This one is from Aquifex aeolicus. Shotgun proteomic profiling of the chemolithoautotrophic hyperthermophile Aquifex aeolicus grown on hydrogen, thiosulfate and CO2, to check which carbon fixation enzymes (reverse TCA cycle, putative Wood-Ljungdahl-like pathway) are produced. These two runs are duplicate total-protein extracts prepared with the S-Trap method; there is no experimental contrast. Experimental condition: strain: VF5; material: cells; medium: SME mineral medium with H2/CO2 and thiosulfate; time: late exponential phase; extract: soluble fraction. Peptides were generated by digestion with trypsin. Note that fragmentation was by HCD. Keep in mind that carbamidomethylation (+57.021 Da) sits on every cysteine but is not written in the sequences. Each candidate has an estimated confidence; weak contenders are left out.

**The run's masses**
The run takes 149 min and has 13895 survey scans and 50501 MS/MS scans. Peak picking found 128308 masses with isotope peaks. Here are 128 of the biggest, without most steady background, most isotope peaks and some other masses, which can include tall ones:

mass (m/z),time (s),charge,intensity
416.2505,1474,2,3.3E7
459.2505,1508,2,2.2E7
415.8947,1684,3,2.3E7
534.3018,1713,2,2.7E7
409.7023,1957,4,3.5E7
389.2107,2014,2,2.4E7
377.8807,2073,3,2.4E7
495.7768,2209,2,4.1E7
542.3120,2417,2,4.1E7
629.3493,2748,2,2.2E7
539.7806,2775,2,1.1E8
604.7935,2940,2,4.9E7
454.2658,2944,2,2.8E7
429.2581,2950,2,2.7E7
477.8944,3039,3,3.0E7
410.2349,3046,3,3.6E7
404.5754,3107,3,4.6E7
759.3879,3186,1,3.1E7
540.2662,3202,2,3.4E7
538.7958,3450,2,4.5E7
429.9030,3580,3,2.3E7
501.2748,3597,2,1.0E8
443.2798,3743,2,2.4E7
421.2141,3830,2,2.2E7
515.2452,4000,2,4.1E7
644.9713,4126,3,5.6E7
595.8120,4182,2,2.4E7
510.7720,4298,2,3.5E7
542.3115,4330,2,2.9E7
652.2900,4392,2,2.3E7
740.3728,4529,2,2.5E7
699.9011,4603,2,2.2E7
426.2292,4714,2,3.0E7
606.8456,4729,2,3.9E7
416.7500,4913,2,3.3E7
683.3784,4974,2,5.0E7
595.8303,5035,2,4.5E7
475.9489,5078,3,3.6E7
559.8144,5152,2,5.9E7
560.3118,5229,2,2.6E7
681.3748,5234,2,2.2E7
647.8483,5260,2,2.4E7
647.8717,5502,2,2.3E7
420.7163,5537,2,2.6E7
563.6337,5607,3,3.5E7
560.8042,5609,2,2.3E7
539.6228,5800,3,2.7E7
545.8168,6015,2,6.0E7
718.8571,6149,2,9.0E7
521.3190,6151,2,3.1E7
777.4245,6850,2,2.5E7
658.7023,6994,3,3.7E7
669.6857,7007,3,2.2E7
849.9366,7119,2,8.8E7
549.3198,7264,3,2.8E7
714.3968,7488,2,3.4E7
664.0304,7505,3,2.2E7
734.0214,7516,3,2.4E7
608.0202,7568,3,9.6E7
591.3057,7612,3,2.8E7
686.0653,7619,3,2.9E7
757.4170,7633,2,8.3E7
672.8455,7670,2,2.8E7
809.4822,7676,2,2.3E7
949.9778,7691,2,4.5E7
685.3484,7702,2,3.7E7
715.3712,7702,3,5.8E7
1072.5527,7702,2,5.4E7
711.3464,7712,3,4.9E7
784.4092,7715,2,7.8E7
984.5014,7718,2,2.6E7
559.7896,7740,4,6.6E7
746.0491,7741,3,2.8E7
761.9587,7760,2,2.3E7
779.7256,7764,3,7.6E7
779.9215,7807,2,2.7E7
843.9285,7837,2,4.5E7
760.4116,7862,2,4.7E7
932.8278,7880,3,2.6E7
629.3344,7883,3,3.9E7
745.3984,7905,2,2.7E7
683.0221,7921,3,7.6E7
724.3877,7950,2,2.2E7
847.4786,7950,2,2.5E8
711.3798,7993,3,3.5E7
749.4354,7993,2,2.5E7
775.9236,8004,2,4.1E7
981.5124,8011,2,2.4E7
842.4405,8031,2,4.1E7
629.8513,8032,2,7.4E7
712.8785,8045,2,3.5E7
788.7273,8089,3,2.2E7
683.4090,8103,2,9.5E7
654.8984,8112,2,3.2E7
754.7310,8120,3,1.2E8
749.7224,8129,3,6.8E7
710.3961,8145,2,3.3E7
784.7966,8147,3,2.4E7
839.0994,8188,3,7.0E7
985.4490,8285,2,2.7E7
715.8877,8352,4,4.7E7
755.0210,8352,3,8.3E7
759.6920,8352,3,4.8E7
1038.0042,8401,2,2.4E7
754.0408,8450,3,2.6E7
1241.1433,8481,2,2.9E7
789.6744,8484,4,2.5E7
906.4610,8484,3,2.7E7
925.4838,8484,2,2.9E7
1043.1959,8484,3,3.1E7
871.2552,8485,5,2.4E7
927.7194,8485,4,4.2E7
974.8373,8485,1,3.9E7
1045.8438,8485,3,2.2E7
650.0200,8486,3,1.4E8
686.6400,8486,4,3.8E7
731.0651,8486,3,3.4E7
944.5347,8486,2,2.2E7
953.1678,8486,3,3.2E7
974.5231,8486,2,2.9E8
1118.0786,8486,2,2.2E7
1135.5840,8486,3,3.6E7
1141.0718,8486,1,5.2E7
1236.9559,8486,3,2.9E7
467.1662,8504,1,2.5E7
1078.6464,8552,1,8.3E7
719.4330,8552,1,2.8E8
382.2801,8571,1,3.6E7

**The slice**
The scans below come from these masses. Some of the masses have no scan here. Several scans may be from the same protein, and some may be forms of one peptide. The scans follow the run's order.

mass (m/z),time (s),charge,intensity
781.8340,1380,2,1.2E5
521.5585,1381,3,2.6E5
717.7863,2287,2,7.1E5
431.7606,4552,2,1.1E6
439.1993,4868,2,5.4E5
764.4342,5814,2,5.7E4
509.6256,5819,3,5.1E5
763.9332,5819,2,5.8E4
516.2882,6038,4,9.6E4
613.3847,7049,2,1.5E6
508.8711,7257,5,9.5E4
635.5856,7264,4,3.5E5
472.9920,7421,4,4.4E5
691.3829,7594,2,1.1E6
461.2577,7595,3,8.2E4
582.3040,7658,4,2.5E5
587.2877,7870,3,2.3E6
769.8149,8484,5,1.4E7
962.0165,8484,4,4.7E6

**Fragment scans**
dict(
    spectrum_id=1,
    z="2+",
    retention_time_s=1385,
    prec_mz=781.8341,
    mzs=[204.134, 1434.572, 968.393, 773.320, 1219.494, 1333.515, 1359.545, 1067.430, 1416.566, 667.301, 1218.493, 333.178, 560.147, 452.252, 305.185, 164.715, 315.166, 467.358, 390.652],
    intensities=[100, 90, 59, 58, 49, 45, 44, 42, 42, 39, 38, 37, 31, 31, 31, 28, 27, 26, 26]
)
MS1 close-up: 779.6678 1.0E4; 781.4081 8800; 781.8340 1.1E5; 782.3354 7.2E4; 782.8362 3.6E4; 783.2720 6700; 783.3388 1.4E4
Suggested sequence: KTDSYGEDGNYEGK, confident, 99%
Fragment annotation: 204.13 is y_2; 1434.57 is y_13; 968.39 is y_9; 773.32 is prec-17^2; 1219.49 is y_11+i; 1333.52 is y_12; 1359.55 is b_12; 1067.43 is b_10; 1416.57 is b_13; 667.30 is y_6; 1218.49 is y_11; 333.18 is y_3; 315.17 is y_3-18

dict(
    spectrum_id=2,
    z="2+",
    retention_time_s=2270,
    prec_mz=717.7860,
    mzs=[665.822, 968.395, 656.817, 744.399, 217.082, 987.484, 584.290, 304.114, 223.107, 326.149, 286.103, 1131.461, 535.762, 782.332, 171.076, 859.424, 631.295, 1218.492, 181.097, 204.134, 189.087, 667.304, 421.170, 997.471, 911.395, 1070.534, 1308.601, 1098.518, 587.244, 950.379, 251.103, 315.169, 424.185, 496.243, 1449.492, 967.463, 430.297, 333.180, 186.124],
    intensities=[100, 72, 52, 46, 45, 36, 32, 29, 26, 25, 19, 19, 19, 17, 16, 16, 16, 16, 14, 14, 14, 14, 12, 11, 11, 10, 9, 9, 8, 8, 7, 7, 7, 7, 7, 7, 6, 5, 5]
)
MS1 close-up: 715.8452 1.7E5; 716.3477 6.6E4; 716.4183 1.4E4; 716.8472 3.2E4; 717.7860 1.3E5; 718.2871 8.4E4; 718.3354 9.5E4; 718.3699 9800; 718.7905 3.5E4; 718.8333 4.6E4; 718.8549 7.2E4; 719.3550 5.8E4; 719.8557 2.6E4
Relative to scan 1, this peptide measures about 128.10 Da lighter. Recurring here: that scan's y_2, y_3, y_6, y_9 and y_11.
Suggested sequence: TDSYGEDGNYEGK, confident, 99%
Fragment annotation: 968.40 is y_9; 217.08 is b_2; 304.11 is b_3; 286.10 is b_3-18; 1131.46 is y_10; 782.33 is y_7; 1218.49 is y_11; 204.13 is y_2; 189.09 is a_2; 667.30 is y_6; 950.38 is y_9-18; 315.17 is y_3-18; 496.24 is y_4; 333.18 is y_3; 186.12 is y_2-18

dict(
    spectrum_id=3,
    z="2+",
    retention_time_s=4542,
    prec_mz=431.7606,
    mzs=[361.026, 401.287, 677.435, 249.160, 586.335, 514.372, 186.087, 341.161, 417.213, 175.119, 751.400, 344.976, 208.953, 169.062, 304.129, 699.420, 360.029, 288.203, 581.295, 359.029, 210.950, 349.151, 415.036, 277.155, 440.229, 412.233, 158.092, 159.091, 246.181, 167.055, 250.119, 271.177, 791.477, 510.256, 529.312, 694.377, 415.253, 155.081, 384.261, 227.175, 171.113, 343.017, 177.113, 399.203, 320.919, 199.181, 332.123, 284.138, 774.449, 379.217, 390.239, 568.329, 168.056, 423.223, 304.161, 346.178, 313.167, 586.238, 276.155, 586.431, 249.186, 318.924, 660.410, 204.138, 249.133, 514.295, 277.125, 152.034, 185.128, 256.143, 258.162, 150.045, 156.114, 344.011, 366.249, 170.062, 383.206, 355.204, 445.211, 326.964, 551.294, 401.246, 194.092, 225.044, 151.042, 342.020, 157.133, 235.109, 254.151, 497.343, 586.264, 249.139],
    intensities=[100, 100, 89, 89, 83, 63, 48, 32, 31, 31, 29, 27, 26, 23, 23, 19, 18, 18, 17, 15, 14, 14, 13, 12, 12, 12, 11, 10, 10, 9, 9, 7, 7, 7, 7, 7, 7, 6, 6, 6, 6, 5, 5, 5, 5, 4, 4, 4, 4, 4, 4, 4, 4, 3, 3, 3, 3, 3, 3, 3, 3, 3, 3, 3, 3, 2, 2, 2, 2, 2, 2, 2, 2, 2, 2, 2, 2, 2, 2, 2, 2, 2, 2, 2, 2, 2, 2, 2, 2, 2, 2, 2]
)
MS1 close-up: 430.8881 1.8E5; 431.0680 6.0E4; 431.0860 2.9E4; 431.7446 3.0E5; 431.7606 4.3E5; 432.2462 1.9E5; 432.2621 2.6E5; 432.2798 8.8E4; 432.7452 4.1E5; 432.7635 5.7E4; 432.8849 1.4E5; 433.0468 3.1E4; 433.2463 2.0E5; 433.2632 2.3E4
Suggested sequence: ANYILLR, probable, 95%
Fragment annotation: 401.29 is y_3; 677.44 is y_5; 514.37 is y_4; 186.09 is b_2; 175.12 is y_1; 169.06 is b_2-17; 288.20 is y_2; 349.15 is b_3; 158.09 is a_2; 271.18 is y_2-17; 791.48 is y_6; 384.26 is y_3-17; 332.12 is b_3-17; 774.45 is y_6-17; 390.24 is internal-YIL; 660.41 is y_5-17; 445.21 is b_4-17; 497.34 is y_4-17

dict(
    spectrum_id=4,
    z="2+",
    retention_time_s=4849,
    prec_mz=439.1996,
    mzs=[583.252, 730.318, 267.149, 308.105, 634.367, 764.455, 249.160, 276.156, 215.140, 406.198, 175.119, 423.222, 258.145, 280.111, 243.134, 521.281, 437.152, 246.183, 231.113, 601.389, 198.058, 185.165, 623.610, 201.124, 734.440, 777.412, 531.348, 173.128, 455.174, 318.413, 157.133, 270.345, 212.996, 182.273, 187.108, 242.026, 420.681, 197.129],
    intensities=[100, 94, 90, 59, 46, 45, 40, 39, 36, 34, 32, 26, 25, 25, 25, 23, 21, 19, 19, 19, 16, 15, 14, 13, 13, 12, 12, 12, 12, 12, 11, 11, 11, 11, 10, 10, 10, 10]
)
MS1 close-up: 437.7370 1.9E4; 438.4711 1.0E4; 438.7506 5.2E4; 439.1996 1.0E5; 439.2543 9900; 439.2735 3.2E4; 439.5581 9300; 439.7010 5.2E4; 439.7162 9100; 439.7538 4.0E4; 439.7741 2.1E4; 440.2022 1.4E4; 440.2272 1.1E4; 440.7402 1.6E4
Suggested sequence: unidentified

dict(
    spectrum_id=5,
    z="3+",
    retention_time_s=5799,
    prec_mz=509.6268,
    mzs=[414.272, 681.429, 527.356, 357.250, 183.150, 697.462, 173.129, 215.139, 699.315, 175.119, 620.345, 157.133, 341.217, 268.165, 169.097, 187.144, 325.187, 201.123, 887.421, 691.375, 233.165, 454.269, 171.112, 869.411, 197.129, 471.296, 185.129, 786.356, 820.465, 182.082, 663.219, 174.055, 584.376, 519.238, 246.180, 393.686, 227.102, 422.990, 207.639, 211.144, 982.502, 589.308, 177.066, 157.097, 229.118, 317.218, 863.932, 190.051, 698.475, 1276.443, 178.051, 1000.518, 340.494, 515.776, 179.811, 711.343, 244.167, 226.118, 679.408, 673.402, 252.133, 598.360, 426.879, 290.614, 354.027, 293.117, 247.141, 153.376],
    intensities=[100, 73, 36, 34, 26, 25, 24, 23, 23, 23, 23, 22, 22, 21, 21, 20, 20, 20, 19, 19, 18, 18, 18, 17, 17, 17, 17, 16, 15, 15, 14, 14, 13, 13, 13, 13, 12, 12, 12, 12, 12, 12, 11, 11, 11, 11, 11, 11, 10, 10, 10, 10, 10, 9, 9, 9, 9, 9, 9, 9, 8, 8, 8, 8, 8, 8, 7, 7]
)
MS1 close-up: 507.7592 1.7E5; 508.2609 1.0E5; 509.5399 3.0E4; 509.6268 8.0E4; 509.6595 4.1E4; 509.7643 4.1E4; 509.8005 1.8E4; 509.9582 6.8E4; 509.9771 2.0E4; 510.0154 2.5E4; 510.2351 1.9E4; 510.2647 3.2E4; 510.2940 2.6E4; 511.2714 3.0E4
Suggested sequence: ECLKGELGIIPAVK, probable, 90%
Fragment annotation: 414.27 is y_4; 527.36 is y_5; 697.46 is y_7; 699.32 is b_6-18; 268.17 is internal-PAV; 887.42 is b_8; 869.41 is b_8-18; 246.18 is y_2; 207.64 is y_4^2; 982.50 is b_9-18; 317.22 is y_3; 1000.52 is b_9

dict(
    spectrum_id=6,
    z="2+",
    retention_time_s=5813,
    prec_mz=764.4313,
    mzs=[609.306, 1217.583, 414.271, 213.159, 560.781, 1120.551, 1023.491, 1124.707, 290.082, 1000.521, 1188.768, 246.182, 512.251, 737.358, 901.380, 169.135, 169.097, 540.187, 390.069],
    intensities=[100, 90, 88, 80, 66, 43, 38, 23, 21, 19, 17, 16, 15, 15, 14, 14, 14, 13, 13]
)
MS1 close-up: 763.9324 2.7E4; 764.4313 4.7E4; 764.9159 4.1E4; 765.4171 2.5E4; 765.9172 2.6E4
Suggested sequence: ECLKGELGIIPAVK at M+1, likely, 75%; or anything else, unlikely, 25%
Fragment annotation: 414.27 is y_4; 1124.71 is y_11; 290.08 is b_2; 1000.52 is b_9; 246.18 is y_2

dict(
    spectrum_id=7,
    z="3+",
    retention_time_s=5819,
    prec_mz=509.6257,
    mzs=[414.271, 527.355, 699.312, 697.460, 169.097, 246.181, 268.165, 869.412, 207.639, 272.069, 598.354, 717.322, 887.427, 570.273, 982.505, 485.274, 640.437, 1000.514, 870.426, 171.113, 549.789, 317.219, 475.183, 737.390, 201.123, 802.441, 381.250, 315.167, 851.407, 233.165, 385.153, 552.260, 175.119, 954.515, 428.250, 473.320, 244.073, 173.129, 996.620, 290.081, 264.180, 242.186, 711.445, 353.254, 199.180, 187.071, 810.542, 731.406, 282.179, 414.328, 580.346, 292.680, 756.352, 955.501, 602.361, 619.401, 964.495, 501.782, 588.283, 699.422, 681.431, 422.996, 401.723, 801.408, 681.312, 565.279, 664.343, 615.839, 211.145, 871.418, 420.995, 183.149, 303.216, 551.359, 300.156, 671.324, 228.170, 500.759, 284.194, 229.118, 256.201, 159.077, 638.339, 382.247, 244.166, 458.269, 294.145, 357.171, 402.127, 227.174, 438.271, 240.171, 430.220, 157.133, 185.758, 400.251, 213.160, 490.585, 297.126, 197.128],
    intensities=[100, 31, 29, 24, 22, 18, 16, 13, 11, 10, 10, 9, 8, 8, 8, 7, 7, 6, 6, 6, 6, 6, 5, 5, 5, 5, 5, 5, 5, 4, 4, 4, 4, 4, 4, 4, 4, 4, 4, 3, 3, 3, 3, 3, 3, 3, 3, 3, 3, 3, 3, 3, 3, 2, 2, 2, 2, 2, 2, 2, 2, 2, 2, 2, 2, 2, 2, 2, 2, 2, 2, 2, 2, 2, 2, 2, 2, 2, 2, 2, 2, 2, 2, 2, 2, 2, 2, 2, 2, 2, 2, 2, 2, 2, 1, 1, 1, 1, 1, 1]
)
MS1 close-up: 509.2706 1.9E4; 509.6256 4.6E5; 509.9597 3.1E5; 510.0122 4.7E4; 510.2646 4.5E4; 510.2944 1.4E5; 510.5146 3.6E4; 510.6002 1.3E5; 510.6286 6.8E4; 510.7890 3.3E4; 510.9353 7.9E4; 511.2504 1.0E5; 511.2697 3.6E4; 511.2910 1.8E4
The same precursor as scan 5 and at about the same time. Shared peaks include that scan's b_8, b_9, y_2, y_3, y_4, y_4^2, y_5 and y_7.
Suggested sequence: ECLKGELGIIPAVK, confident, 99%
Fragment annotation: 414.27 is y_4; 527.36 is y_5; 699.31 is b_6-18; 697.46 is y_7; 169.10 is internal-PA; 246.18 is y_2; 268.17 is internal-PAV; 869.41 is b_8-18; 207.64 is y_4^2; 272.07 is b_2-18; 717.32 is b_6; 887.43 is b_8; 570.27 is b_5-18; 982.51 is b_9-18; 640.44 is y_6; 1000.51 is b_9; 171.11 is internal-LG; 317.22 is y_3; 381.25 is internal-GIIP; 315.17 is internal-KGE; 385.15 is b_3-18; 428.25 is internal-LKGE; 996.62 is y_10; 290.08 is b_2; 264.18 is y_5^2; 242.19 is internal-LK; 199.18 is internal-II-28; 187.07 is internal-GE; 810.54 is y_8; 282.18 is internal-IPA; 619.40 is y_12^2; 588.28 is b_5; 699.42 is y_13^2; 211.15 is internal-IP; 183.15 is internal-IP-28; 300.16 is internal-GEL; 228.17 is y_2-18; 500.76 is b_9^2; 284.19 is internal-LGI; 159.08 is internal-GE-28; 227.17 is internal-II

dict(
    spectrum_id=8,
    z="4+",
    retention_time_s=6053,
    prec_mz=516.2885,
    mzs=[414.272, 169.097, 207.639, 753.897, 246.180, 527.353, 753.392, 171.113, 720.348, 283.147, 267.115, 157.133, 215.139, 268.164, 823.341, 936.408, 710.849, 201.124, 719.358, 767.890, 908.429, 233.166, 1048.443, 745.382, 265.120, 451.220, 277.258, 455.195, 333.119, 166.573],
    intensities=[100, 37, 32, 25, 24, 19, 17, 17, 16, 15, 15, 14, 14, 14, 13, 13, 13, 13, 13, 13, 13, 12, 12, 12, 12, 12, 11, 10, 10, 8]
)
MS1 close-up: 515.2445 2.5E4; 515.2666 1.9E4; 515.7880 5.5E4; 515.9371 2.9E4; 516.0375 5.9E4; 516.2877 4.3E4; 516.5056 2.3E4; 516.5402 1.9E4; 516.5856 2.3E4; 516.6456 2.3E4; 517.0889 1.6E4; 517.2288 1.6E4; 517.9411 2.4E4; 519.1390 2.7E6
Suggested sequence: FTERECLKGELGIIPAVK at M+2, probable, 90%
Fragment annotation: 414.27 is y_4; 207.64 is y_4^2; 246.18 is y_2; 527.35 is y_5; 268.16 is internal-PAV; 823.34 is b_6; 936.41 is b_7; 710.85 is b_12^2; 908.43 is a_7

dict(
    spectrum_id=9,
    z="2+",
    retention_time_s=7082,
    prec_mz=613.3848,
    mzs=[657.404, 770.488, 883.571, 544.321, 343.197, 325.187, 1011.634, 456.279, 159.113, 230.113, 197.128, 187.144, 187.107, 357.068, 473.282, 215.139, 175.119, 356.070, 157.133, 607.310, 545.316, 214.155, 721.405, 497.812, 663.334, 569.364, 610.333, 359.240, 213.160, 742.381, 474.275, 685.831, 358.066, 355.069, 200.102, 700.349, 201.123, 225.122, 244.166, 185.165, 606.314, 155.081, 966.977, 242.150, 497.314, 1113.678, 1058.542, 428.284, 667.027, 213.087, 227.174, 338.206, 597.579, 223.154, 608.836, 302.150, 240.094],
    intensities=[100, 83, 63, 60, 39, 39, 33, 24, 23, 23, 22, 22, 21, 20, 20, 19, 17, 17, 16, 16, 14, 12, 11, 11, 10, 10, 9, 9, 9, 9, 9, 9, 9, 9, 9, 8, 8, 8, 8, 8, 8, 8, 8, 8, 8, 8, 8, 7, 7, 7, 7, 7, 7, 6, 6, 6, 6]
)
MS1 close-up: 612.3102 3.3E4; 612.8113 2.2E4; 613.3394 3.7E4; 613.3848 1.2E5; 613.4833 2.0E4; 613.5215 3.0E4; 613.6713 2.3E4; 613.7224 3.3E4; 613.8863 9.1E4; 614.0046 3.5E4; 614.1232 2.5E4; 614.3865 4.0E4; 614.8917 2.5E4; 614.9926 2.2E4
Suggested sequence: ITQLLLANALR, confident, 99%
Fragment annotation: 657.40 is y_6; 770.49 is y_7; 883.57 is y_8; 544.32 is y_5; 343.20 is b_3; 325.19 is b_3-18; 1011.63 is y_9; 456.28 is b_4; 230.11 is internal-TQ; 197.13 is b_2-18; 187.14 is a_2; 473.28 is y_4; 215.14 is b_2; 175.12 is y_1; 214.16 is internal-QL-28; 569.36 is b_5; 359.24 is y_3; 242.15 is internal-QL; 428.28 is a_4; 227.17 is internal-LL

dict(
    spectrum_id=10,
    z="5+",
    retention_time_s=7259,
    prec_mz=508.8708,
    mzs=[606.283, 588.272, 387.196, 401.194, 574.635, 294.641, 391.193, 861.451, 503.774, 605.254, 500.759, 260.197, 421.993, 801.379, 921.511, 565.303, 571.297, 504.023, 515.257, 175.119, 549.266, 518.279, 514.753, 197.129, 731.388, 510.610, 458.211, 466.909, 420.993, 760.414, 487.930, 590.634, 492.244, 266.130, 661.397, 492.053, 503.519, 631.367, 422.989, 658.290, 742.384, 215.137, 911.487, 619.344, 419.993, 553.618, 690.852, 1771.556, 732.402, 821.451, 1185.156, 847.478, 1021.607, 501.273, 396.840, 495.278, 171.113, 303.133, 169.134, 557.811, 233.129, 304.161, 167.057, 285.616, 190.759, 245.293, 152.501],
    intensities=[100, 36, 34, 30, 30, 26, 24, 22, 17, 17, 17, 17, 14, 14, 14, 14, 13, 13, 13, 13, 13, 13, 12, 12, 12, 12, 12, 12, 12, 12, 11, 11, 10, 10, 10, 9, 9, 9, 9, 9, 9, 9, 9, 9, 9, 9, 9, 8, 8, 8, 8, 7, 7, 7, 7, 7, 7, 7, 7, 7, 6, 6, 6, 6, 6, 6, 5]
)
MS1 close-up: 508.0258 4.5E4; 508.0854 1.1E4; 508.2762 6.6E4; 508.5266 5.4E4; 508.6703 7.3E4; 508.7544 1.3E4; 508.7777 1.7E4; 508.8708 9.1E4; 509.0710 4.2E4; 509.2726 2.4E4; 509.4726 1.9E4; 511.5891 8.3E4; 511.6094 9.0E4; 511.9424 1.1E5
Suggested sequence: GHSWHPVPLLIHSPYVLGGTSER at M+1, confident, 99%
Fragment annotation: 606.28 is y_6; 588.27 is y_6-18; 401.19 is b_7^2; 574.64 is b_15^3; 294.64 is y_6-18^2; 391.19 is y_3; 861.45 is b_15^2; 605.25 is b_5; 801.38 is b_7; 175.12 is y_1; 549.27 is y_5; 197.13 is internal-PV; 731.39 is b_13^2; 487.93 is b_13^3; 492.24 is y_4; 266.13 is y_5-18^2; 619.34 is b_11^2; 821.45 is y_15^2; 171.11 is internal-LG; 303.13 is b_5^2; 169.13 is internal-PV-28; 304.16 is y_2

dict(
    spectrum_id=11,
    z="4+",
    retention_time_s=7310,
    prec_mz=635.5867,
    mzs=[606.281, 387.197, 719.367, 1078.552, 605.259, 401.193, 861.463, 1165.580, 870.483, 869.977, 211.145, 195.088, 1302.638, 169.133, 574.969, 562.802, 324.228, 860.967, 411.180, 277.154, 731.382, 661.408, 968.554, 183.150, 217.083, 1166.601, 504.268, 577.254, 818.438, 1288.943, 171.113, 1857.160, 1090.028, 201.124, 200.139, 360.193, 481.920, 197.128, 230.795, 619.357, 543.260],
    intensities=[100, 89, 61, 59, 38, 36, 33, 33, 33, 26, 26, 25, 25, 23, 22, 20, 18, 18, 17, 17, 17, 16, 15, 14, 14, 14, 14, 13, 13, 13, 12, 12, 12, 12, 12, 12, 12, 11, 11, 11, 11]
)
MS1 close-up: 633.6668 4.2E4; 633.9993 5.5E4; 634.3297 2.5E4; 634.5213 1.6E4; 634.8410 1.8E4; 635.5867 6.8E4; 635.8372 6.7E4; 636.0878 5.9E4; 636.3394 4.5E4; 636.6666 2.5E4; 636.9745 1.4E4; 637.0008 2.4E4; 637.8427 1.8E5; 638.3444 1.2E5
Suggested sequence: GHSWHPVPLLIHSPYVLGGTSER, probable, 90%
Fragment annotation: 606.28 is y_6; 719.37 is y_7; 1078.55 is y_10; 605.26 is b_5; 401.19 is b_7^2; 861.46 is y_16-18^2+i; 1165.58 is y_11; 870.48 is y_16^2+i; 869.98 is y_16^2; 211.15 is internal-PL; 195.09 is b_2; 1302.64 is y_12; 169.13 is internal-PV-28; 562.80 is b_10^2; 324.23 is internal-PLL; 860.97 is y_16-18^2; 411.18 is internal-HSW; 731.38 is b_13^2; 183.15 is internal-PL-28; 217.08 is internal-SE; 818.44 is y_8; 171.11 is internal-LG; 360.19 is y_7^2; 197.13 is internal-PV

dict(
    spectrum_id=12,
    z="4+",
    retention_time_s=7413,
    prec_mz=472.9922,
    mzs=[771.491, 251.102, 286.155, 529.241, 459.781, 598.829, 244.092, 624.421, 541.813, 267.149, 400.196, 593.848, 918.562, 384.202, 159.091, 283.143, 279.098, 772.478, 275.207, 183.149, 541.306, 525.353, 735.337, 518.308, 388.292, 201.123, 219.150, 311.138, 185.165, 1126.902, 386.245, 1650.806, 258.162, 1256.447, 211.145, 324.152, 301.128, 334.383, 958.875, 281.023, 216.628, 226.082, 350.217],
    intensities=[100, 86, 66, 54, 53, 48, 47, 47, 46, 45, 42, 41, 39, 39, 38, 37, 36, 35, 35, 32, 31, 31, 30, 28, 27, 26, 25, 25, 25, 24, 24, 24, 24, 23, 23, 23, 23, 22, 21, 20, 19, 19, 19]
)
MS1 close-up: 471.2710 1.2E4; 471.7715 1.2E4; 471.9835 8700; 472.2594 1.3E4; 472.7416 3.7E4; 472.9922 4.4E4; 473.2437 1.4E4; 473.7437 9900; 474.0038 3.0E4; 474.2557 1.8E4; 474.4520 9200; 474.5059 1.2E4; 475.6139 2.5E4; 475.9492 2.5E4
Suggested sequence: VWNEYDYFFVHIKK at M+1, confident, 99%
Fragment annotation: 771.49 is y_6; 251.10 is internal-YD-28; 286.16 is b_2; 529.24 is b_4; 459.78 is y_7^2; 598.83 is y_9^2; 244.09 is internal-NE; 624.42 is y_5; 400.20 is b_3; 918.56 is y_7; 384.20 is internal-FVH; 159.09 is W immonium; 283.14 is internal-YF-28; 279.10 is internal-YD; 275.21 is y_2; 541.31 is y_8^2; 525.35 is y_4; 388.29 is y_3; 311.14 is internal-YF; 386.25 is y_6^2; 258.16 is a_2; 301.13 is internal-WN; 226.08 is internal-NE-18; 350.22 is internal-VHI

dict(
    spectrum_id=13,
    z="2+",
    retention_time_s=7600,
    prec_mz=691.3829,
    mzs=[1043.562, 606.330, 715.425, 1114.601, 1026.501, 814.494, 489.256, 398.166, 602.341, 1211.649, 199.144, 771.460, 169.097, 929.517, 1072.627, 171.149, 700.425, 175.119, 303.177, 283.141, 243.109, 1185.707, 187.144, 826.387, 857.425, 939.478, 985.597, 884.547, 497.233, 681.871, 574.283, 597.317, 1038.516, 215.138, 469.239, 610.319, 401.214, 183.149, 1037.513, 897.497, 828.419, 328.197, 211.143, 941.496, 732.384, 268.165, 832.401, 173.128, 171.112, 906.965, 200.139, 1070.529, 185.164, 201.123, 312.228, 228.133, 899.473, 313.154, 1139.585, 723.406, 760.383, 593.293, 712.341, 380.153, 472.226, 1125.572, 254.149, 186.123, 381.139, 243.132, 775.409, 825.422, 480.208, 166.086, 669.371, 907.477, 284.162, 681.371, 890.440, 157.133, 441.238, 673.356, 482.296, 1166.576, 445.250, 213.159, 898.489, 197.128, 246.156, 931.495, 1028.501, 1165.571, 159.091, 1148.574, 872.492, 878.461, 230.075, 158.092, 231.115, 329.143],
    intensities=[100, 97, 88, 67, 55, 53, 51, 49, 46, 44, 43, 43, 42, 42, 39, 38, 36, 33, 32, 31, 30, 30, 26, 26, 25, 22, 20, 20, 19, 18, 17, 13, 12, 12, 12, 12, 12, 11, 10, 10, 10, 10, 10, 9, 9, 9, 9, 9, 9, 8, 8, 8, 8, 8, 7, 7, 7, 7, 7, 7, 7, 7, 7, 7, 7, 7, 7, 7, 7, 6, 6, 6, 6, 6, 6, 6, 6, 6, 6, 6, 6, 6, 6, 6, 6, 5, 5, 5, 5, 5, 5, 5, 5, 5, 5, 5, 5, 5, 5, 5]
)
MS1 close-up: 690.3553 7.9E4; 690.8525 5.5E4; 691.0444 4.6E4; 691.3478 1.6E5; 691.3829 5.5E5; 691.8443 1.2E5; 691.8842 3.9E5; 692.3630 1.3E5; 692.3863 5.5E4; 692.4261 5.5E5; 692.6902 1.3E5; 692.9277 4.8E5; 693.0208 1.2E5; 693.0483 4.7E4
Suggested sequence: GLPANDVLLWGAR, confident, 99%
Fragment annotation: 1043.56 is y_9; 606.33 is y_11^2; 715.43 is y_6; 1114.60 is y_10; 814.49 is y_7; 489.26 is y_4; 398.17 is internal-PAND; 602.34 is y_5; 1211.65 is y_11; 929.52 is y_8; 175.12 is y_1; 303.18 is y_3; 283.14 is internal-PAN; 497.23 is internal-PANDV; 610.32 is internal-PANDVL; 268.17 is b_3; 171.11 is b_2; 472.23 is y_4-17; 246.16 is y_2; 159.09 is W immonium; 158.09 is y_1-17; 329.14 is internal-NDV

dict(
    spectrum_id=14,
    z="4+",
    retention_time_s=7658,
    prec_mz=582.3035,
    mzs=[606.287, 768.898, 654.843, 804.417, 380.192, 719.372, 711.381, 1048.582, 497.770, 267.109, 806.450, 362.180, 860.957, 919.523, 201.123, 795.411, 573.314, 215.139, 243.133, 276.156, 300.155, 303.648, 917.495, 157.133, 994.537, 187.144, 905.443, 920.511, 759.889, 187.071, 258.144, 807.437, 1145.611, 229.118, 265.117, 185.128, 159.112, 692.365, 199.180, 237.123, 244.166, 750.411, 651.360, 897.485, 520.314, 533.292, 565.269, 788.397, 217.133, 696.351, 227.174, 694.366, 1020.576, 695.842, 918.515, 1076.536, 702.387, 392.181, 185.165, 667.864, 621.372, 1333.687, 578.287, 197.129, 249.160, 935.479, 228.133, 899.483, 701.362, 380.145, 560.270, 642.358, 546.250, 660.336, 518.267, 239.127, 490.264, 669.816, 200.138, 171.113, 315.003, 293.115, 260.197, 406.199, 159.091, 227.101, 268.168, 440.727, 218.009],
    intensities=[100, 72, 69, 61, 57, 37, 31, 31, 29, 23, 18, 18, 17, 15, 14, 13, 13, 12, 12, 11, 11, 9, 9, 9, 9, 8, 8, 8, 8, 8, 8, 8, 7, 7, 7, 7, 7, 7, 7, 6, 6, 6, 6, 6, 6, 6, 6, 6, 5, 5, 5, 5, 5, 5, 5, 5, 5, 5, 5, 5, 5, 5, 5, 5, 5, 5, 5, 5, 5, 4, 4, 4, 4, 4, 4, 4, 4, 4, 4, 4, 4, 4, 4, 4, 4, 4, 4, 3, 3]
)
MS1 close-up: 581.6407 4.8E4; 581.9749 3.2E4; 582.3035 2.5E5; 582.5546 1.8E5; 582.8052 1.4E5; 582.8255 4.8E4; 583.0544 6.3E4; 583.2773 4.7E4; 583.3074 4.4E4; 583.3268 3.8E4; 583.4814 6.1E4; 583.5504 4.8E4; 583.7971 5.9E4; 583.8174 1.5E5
Suggested sequence: HEIPELADLYEVLRDKEEK, confident, 99%
Fragment annotation: 606.29 is b_5; 768.90 is y_12^2; 654.84 is y_10^2; 804.42 is y_6; 380.19 is b_3; 719.37 is b_6; 711.38 is y_11^2; 267.11 is b_2; 362.18 is b_3-18; 860.96 is y_14^2; 201.12 is internal-DL-28; 795.41 is y_13-18^2; 573.31 is y_9^2; 215.14 is internal-EI-28; 243.13 is internal-EI; 276.16 is y_2; 300.16 is internal-LAD; 303.65 is b_5^2; 917.50 is y_7; 157.13 is internal-LA-28; 905.44 is b_8; 759.89 is y_12-18^2; 187.07 is internal-AD; 258.14 is y_2-18; 1145.61 is y_9; 229.12 is internal-DL; 265.12 is internal-YE-28; 185.13 is internal-LA; 533.29 is y_4; 696.35 is b_12-18^2; 702.39 is y_11-18^2; 392.18 is internal-DLY; 899.48 is y_7-18; 701.36 is b_6-18; 239.13 is b_4^2; 293.12 is internal-YE; 406.20 is internal-LYE; 227.10 is internal-PE
Likely co-fragmented peptide: GLPFEYGLIR [z=2] - 171.11 is b_2; 268.17 is b_3; 621.37 is y_5; 750.41 is y_6; 897.49 is y_7; 994.54 is y_8

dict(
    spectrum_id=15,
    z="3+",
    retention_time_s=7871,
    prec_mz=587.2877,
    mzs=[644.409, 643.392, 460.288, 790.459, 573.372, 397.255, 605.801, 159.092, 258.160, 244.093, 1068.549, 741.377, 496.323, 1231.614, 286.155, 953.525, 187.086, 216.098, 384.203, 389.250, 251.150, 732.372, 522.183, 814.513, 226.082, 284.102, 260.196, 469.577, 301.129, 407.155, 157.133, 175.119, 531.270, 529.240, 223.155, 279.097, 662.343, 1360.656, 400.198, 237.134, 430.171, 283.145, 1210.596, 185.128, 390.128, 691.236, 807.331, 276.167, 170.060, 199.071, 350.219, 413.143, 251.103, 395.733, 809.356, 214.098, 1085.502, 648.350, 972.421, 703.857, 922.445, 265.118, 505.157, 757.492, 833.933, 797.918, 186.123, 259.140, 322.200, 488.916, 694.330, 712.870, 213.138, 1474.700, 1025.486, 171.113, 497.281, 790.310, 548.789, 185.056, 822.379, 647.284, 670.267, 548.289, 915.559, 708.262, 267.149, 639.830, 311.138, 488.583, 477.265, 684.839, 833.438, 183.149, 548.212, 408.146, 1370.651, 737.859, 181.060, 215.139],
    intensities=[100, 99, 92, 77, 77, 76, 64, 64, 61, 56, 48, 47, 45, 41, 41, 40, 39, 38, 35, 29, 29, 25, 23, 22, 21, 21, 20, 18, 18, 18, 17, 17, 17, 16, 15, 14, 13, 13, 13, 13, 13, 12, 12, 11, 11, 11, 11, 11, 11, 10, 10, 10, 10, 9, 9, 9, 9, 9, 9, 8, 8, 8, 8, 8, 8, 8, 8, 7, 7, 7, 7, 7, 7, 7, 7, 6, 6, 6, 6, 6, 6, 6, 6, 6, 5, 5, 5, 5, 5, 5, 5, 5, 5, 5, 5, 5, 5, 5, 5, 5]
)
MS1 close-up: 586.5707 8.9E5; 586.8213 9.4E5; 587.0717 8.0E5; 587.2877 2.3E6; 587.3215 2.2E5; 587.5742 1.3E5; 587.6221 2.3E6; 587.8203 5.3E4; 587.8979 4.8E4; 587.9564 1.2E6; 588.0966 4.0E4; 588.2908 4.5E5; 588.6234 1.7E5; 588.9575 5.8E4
Suggested sequence: VWNEYDYFFVHIK, confident, 99%
Fragment annotation: 643.39 is y_5; 790.46 is y_6; 397.26 is y_3; 159.09 is W immonium; 258.16 is a_2; 1068.55 is y_8; 496.32 is y_4; 1231.61 is y_9; 286.16 is b_2; 953.53 is y_7; 384.20 is internal-FVH; 522.18 is internal-NEYD; 260.20 is y_2; 407.16 is internal-NEY; 531.27 is internal-FFVH; 529.24 is b_4; 1360.66 is y_10; 400.20 is b_3; 430.17 is internal-WNE; 807.33 is b_6; 350.22 is internal-VHI; 395.73 is y_6^2; 322.20 is y_5^2; 1474.70 is y_11; 790.31 is b_6-17; 822.38 is y_12-17^2; 477.27 is y_7^2; 737.86 is y_11^2

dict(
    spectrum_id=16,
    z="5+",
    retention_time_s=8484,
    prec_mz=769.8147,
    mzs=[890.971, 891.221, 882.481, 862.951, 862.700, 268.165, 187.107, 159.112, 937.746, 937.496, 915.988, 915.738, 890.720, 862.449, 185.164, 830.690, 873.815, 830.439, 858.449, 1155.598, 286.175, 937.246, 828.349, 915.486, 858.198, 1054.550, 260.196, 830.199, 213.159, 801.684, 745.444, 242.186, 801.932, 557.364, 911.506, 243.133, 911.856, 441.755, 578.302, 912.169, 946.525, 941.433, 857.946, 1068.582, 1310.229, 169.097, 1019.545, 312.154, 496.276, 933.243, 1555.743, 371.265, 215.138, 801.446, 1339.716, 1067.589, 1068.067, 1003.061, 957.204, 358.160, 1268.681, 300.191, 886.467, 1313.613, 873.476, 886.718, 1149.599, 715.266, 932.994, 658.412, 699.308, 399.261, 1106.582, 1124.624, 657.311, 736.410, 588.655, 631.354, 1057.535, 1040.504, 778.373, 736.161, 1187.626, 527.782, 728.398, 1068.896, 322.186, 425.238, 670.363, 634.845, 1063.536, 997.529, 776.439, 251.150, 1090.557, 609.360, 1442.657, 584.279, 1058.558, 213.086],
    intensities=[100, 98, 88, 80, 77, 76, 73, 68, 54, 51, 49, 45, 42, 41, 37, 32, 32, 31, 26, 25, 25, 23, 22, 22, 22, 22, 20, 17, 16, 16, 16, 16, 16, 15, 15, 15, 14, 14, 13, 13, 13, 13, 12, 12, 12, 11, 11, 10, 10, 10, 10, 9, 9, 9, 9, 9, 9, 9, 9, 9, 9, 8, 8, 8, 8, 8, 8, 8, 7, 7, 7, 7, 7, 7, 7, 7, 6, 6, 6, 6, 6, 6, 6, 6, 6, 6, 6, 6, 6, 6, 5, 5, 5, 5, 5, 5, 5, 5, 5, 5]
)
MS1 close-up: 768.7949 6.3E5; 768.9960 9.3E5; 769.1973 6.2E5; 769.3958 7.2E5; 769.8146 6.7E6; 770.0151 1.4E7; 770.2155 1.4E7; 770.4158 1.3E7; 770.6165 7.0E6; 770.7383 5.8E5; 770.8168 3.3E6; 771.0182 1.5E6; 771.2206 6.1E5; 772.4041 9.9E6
Suggested sequence: VSVIEDFDAHLPQFLELKPDVLAITGDHSTPSILK, confident, 99%
Fragment annotation: 882.48 is y_17^2; 268.17 is b_3-18; 187.11 is b_2; 159.11 is a_2; 873.82 is y_24^3; 1155.60 is y_11; 286.18 is b_3; 1054.55 is y_10; 260.20 is y_2; 745.44 is y_7; 242.19 is y_2-18; 557.36 is y_5; 911.51 is y_25^3; 441.76 is y_8^2; 578.30 is y_11^2; 946.53 is y_18^2; 1310.23 is y_24^2; 169.10 is b_2-18; 312.15 is internal-PDV; 496.28 is internal-PDVLA; 371.27 is a_4; 1339.72 is y_13; 1067.59 is y_20^2; 1003.06 is y_19^2; 957.20 is y_26^3; 358.16 is internal-IED; 1268.68 is y_12; 300.19 is internal-SVI; 873.48 is y_17-18^2; 1149.60 is y_31^3; 658.41 is y_6; 399.26 is b_4; 1106.58 is y_30^3; 588.66 is y_17^3; 631.35 is y_18^3; 527.78 is y_10^2; 728.40 is internal-PQFLEL; 322.19 is internal-AHL; 425.24 is internal-PDVL; 670.36 is y_13^2; 634.85 is y_12^2; 997.53 is y_9; 776.44 is y_15^2; 609.36 is internal-PDVLAI

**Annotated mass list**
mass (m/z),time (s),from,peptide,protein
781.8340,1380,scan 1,KTDSYGEDGNYEGK,apgM
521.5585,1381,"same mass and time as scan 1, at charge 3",KTDSYGEDGNYEGK,apgM
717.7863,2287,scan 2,TDSYGEDGNYEGK,apgM
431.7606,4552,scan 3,ANYILLR,apgM
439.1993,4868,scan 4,unassigned,-
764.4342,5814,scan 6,ECLKGELGIIPAVK at M+1 (uncertain),"apgM, if the peptide is right"
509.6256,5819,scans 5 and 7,ECLKGELGIIPAVK,apgM
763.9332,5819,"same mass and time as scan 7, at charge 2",ECLKGELGIIPAVK,apgM
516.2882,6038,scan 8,FTERECLKGELGIIPAVK at M+2,apgM
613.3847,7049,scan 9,ITQLLLANALR,apgM
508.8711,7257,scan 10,GHSWHPVPLLIHSPYVLGGTSER at M+1,apgM
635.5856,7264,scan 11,GHSWHPVPLLIHSPYVLGGTSER,apgM
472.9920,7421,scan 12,VWNEYDYFFVHIKK at M+1,apgM
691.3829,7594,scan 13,GLPANDVLLWGAR,Uncharacterized protein (O66668)
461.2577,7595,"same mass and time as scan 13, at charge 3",GLPANDVLLWGAR,Uncharacterized protein (O66668)
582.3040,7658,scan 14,HEIPELADLYEVLRDKEEK,Uncharacterized protein (O66668)
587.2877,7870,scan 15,VWNEYDYFFVHIK,apgM
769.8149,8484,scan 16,VSVIEDFDAHLPQFLELKPDVLAITGDHSTPSILK,apgM
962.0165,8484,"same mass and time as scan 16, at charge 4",VSVIEDFDAHLPQFLELKPDVLAITGDHSTPSILK,apgM

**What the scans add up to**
- Scans 1, 2, 3, 5, 7, 8, 9, 10, 11, 12, 15 and 16: 10 peptides of Probable 2,3-bisphosphoglycerate-independent phosphoglycerate mutase (apgM, O66820). These scans cover residues 225-231 and 288-401 of its 407 residues. Scan 6 may belong here too.
- Scans 13 and 14: 2 peptides of Uncharacterized protein (aq_336, O66668). These scans cover residues 72-84 and 112-130 of its 196 residues.